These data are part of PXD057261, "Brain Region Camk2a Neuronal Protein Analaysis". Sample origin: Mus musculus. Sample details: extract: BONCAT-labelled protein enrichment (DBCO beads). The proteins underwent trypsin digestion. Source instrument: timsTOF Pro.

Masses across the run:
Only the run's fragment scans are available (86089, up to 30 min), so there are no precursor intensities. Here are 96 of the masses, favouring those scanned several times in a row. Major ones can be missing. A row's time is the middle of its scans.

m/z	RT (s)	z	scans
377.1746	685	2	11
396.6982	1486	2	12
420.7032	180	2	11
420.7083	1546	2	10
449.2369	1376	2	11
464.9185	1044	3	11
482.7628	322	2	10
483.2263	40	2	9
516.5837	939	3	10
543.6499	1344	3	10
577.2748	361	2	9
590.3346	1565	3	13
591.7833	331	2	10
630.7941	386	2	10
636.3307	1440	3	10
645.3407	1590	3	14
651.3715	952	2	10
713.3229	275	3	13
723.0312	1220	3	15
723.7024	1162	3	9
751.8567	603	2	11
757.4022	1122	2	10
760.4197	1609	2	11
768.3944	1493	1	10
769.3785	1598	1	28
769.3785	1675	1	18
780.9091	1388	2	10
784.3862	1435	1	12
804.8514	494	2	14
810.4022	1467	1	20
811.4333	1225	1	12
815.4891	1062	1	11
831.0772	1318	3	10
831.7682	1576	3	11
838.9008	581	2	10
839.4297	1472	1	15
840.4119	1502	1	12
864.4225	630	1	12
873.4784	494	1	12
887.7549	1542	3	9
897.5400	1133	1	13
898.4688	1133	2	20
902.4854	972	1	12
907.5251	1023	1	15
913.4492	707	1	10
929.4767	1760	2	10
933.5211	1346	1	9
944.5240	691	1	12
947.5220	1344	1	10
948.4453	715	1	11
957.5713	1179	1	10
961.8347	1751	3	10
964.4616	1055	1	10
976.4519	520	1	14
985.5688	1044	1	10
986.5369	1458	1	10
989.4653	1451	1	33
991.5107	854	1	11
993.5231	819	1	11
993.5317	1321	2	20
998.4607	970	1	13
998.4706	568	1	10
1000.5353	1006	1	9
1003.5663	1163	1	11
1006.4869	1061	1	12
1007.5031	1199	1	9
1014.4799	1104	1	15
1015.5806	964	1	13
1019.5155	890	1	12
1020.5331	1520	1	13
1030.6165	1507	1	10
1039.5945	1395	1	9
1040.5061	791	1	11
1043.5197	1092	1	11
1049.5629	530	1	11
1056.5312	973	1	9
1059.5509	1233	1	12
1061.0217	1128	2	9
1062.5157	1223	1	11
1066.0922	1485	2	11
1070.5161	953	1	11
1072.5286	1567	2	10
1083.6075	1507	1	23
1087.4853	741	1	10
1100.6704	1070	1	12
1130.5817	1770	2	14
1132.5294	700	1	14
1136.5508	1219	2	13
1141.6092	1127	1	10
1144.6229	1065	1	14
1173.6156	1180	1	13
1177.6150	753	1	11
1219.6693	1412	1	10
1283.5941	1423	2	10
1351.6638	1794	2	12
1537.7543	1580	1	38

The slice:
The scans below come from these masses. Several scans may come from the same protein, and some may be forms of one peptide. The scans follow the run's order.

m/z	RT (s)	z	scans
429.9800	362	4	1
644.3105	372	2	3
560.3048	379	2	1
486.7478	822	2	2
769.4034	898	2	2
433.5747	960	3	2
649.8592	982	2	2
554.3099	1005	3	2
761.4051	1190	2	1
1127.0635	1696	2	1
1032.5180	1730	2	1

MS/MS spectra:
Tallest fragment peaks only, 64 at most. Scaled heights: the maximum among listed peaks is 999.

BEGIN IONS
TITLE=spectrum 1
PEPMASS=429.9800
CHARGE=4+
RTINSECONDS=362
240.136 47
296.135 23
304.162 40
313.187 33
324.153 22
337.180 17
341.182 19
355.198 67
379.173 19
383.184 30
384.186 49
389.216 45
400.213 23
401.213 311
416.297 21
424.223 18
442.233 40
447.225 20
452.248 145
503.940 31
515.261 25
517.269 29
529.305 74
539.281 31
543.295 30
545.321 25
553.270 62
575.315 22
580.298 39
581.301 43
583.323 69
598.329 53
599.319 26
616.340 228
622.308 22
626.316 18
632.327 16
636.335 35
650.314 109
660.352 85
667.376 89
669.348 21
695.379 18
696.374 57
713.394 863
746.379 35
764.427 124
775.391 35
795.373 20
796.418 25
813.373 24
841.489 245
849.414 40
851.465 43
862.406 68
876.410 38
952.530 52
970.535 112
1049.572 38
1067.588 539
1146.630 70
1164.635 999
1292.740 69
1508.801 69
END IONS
Top hit: EPS(-18.01)EKPPEKPSKPER [very weak]; else E(-18.01)PSEKPPEKPSKPER [very weak]; else EPSE(-18.01)KPPEKPSKPER [very weak]
Fragment ions (best match): y2 (304.162), int(KPS) (313.187), int(PPE) (324.153), int(EKP) (355.198), y3-17 (384.186), y3 (401.213), int(EKPS) (442.233), int(EKPP) (452.248), y4 (529.305), int(PEKPS) (539.281), y5-18 (598.329), y5-17 (599.319), y5 (616.340), int(PPEKPS) (636.335), b6 (650.314), int(PEKPSK) (667.376), y6-18 (695.379), y6-17 (696.374), y6 (713.394), y7 (841.489), b8 (876.410), y8-18 (952.530), y8 (970.535), y9-18 (1049.572), y9 (1067.588), y10-18 (1146.630), y10 (1164.635), y11 (1292.740)

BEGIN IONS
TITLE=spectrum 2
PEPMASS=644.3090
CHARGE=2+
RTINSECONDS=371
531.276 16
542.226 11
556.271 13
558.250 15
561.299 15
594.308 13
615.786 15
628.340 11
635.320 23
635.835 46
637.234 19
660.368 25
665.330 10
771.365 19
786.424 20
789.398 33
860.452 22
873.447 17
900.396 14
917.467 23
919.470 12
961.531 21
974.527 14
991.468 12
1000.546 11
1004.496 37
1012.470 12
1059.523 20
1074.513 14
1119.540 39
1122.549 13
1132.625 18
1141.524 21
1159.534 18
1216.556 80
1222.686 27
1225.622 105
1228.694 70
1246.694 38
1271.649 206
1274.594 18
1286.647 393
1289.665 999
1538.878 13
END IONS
Top hit: APDSGAEVEREK [strong]
Fragment ions: y4 (561.299), y5 (660.368), y6 (789.398), y7 (860.452), y8 (917.467), y9 (1004.496), b10 (1012.470), y10 (1119.540), b11 (1141.524)

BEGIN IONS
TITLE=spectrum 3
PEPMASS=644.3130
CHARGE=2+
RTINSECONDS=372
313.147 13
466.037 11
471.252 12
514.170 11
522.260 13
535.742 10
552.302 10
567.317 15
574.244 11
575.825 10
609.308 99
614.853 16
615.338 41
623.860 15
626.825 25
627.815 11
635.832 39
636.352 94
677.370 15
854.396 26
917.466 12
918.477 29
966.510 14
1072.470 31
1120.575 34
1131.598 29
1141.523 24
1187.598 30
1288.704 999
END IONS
Top hit: APDSGAEVEREK [weak]
Fragment ions: y8 (917.466), b11 (1141.523)

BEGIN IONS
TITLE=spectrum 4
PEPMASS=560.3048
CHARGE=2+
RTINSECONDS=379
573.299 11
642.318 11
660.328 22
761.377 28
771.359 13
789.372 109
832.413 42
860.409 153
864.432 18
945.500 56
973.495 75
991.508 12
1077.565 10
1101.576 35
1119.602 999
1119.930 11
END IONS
Top hit: VRTESSEALK [very strong]
Fragment ions: b5 (573.299), b6-18 (642.318), b6 (660.328), a7 (761.377), b7-18 (771.359), b7 (789.372), a8 (832.413), b8 (860.409), y8 (864.432), a9 (945.500), b9 (973.495), prec (1119.602)

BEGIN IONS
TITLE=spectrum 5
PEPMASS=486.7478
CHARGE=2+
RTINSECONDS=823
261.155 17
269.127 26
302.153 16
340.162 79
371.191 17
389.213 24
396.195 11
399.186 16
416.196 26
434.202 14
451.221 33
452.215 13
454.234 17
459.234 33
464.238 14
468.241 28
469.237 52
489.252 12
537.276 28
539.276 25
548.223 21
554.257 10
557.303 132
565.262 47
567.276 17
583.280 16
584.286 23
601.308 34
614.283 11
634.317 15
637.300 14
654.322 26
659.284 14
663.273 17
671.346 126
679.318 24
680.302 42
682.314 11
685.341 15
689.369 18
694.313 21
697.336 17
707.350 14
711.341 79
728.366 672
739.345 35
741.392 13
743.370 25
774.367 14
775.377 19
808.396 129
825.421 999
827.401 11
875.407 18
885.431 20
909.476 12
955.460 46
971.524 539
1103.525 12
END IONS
Top hit: FPGNAPQNK [very strong]
Fragment ions: y2 (261.155), b3 (302.153), int(PQN) (340.162), y3 (389.213), b4 (416.196), y4-17 (469.237), y5 (557.303), b6 (584.286), y6-17 (654.322), y6 (671.346), y7-17 (711.341), y7 (728.366), y8-17 (808.396), y8 (825.421)

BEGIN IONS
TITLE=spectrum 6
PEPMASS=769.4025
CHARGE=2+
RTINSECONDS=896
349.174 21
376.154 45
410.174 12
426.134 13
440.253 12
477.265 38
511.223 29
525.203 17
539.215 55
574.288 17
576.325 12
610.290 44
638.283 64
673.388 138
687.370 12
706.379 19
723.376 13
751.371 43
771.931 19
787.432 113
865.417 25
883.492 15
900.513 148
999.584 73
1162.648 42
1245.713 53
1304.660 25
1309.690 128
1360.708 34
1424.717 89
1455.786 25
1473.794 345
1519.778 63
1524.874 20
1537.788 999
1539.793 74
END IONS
Top hit: LDM(+15.99)YVLNPVKDSK [very strong]
Fragment ions: y3 (349.174), b3 (376.154), int(M(+15.99)YV) (410.174), int(DM(+15.99)Y) (426.134), int(PVKD) (440.253), y4 (477.265), a4 (511.223), int(DM(+15.99)YV) (525.203), b4 (539.215), b5-64 (574.288), y5 (576.325), a5 (610.290), b5 (638.283), y6 (673.388), b6-64 (687.370), a6 (723.376), b6 (751.371), y7 (787.432), b7 (865.417), y8-17 (883.492), y8 (900.513), y9 (999.584), y10 (1162.648), b11 (1304.660), y11 (1309.690), y12-64 (1360.708), y12 (1424.717), prec (1537.788)

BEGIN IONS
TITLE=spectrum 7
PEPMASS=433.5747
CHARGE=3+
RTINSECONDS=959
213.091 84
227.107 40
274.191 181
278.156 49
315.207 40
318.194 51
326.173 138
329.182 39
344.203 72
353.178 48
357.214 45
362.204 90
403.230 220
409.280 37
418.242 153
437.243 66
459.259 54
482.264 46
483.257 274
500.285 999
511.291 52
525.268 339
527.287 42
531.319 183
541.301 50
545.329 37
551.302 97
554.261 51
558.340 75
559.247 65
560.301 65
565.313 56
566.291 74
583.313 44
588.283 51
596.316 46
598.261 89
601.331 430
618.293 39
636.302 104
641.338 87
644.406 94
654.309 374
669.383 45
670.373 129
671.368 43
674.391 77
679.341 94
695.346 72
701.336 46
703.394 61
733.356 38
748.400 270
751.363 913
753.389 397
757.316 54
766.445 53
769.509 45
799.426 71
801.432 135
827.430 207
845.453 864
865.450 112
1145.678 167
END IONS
Top hit: PDLKPFTPEVR [very strong]
Fragment ions: b2 (213.091), y2 (274.191), b3 (326.173), int(DLK) (357.214), y3 (403.230), b4-17 (437.243), y4-18 (482.264), y4-17 (483.257), y4 (500.285), y5-18 (583.313), y5 (601.331), y6 (748.400), b7 (799.426), y7-18 (827.430), y7 (845.453)

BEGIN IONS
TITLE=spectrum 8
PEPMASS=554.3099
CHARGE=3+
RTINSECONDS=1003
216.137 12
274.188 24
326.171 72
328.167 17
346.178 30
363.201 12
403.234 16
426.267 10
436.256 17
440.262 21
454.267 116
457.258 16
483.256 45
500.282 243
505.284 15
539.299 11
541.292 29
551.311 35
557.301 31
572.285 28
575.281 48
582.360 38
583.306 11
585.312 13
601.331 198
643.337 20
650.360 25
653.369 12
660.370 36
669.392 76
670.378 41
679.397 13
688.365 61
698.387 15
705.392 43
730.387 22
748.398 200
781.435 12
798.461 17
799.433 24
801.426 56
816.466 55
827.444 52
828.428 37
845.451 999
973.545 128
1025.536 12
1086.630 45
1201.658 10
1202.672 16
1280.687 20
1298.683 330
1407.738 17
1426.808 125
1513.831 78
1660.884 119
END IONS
Relative to scan 7, this peptide measures about 362.21 Da heavier. The peaks in common include scan 7's y2, y3, y4, y5, y6 and y7. Shifted by that mass: scan 7's b3 to 688.365 (b6 here).
Top hit: FSKPDLKPFTPEVR [very strong]
Fragment ions: y2 (274.188), int(PDL) (326.171), b3-17 (346.178), b3 (363.201), y3 (403.234), int(KPDL) (454.267), b8^2+ (457.258), y4-17 (483.256), y4 (500.282), y13^3+ (505.284), b5 (575.281), y5 (601.331), a6 (660.370), b6 (688.365), int(PDLKPF) (698.387), y12-17^2+ (705.392), y6-18 (730.387), y6 (748.398), b7-17 (799.433), b7 (816.466), y7-18 (827.444), y7-17 (828.428), y7 (845.451), y8 (973.545), y9 (1086.630), y10 (1201.658), y11-18 (1280.687), y12 (1426.808), y13 (1513.831)

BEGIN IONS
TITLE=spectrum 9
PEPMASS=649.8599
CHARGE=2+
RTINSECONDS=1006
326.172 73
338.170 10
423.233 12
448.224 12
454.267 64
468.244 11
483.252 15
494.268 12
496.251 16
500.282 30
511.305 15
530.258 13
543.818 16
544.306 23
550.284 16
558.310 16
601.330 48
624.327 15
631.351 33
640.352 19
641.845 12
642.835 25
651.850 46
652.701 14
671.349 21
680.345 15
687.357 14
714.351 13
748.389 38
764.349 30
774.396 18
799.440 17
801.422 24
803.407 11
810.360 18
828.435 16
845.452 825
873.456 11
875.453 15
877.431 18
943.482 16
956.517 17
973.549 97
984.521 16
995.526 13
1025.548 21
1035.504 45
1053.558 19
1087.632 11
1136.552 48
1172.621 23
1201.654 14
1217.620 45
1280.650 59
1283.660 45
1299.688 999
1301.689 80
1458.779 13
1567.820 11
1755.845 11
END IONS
The same neutral mass as scan 7, at another charge. The peaks in common include that scan's b3, b7, y4, y5, y6 and y7.
Top hit: PDLKPFTPEVR [very strong]
Fragment ions: b3 (326.172), y7^2+ (423.233), b4 (454.267), y4-17 (483.252), y4 (500.282), y9^2+ (543.818), y5 (601.330), y6 (748.389), b7 (799.440), y7-17 (828.435), y7 (845.452), y8-17 (956.517), y8 (973.549), b9 (1025.548), y10 (1201.654)

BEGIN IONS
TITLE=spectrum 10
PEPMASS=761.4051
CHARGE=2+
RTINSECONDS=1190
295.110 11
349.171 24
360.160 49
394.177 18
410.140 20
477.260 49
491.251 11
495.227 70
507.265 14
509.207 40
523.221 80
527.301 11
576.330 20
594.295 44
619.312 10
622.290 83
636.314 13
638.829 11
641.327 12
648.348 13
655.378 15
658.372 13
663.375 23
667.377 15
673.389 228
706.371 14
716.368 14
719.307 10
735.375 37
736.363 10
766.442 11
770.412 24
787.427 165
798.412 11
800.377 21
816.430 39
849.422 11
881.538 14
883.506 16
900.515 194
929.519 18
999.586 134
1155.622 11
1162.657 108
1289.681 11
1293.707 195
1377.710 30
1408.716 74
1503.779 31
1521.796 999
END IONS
Relative to scan 6, this peptide measures about 15.99 Da lighter. The peaks in common include that scan's y3, y4, y5, y6, y7, y8, y9 and y10. Moved by the same mass: that scan's b3 to 360.160, b4 to 523.221, b5 to 622.290, b6 to 735.375, b7 to 849.422.
Top hit: LDMYVLNPVKDSK [very strong]
Fragment ions: int(MY) (295.110), y3 (349.171), b3 (360.160), int(MYV) (394.177), int(DMY) (410.140), y4 (477.260), a4 (495.227), int(MYVL) (507.265), int(DMYV) (509.207), b4 (523.221), y5 (576.330), a5 (594.295), b5 (622.290), b11-17^2+ (636.314), y11-17^2+ (638.829), y6-18 (655.378), y6 (673.389), b6 (735.375), y7-17 (770.412), y7 (787.427), b7 (849.422), y8 (900.515), y9 (999.586), b10-18 (1155.622), y10 (1162.657), y11 (1293.707), y12 (1408.716), prec (1521.796)

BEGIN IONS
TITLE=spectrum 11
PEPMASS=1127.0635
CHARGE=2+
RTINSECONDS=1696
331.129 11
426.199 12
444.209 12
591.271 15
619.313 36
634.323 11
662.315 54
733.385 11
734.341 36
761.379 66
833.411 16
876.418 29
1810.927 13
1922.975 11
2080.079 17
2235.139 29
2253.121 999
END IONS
Top hit: GDSALFAVN(+0.98)GFNILVDGGSDRK [moderate]
Fragment ions: b4 (331.129), b5-18 (426.199), b5 (444.209), b6 (591.271), y6 (619.313), a7 (634.323), b7 (662.315), a8 (733.385), y7 (734.341), b8 (761.379), y8 (833.411), b9 (876.418), y18 (1922.975), prec (2253.121)

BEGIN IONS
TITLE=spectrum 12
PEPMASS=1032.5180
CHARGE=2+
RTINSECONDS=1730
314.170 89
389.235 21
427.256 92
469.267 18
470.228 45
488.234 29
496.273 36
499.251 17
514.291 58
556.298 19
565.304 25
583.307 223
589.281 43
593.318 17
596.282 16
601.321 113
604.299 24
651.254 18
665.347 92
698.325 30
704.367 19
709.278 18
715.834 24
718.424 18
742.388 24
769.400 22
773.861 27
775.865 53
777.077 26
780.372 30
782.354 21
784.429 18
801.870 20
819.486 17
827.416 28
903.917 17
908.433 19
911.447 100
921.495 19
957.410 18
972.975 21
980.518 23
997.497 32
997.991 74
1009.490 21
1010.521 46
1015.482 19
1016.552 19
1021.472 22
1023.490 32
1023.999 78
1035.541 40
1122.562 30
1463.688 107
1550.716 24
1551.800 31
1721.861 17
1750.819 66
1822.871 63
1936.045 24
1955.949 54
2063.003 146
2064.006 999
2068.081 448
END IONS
Top hit: ELALSSPEDLTQDFEELK [strong]
Fragment ions: b3 (314.170), y3 (389.235), b4 (427.256), b5-18 (496.273), b5 (514.291), b6-18 (583.307), b6 (601.321), y5 (665.347), y13^2+ (775.865), y6 (780.372), b8 (827.416), y7 (908.433), y16^2+ (911.447), y8 (1009.490), prec-18^2+ (1023.490), prec-17^2+ (1023.999), y9 (1122.562), y12 (1463.688), y13 (1550.716), y15 (1750.819), prec (2064.006)

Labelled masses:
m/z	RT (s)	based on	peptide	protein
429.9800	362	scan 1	EPS(-18.01)EKPPEKPSKPER (site uncertain)	Map1a
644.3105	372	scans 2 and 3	APDSGAEVEREK	Map1a
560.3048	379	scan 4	VRTESSEALK	Map1a
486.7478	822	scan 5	FPGNAPQNK	Map1a
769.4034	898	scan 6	LDM(+15.99)YVLNPVKDSK	Map1a
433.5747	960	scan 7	PDLKPFTPEVR	Map1a
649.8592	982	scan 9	PDLKPFTPEVR	Map1a
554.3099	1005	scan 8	FSKPDLKPFTPEVR	Map1a
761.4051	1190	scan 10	LDMYVLNPVKDSK	Map1a
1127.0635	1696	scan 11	GDSALFAVN(+0.98)GFNILVDGGSDRK (uncertain)	Map1a, if the peptide is right
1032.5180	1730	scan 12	ELALSSPEDLTQDFEELK	Map1a

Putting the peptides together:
- Scans 1, 2, 4, 5, 6, 7, 8, 9, 10 and 12: 8 peptides of Microtubule-associated protein 1A (Map1a, Q9QYR6). These scans cover residues 198-210, 267-275, 365-389, 459-472, 522-539 and 608-619 of its 2776 residues. Scans 3 and 11 may belong here too.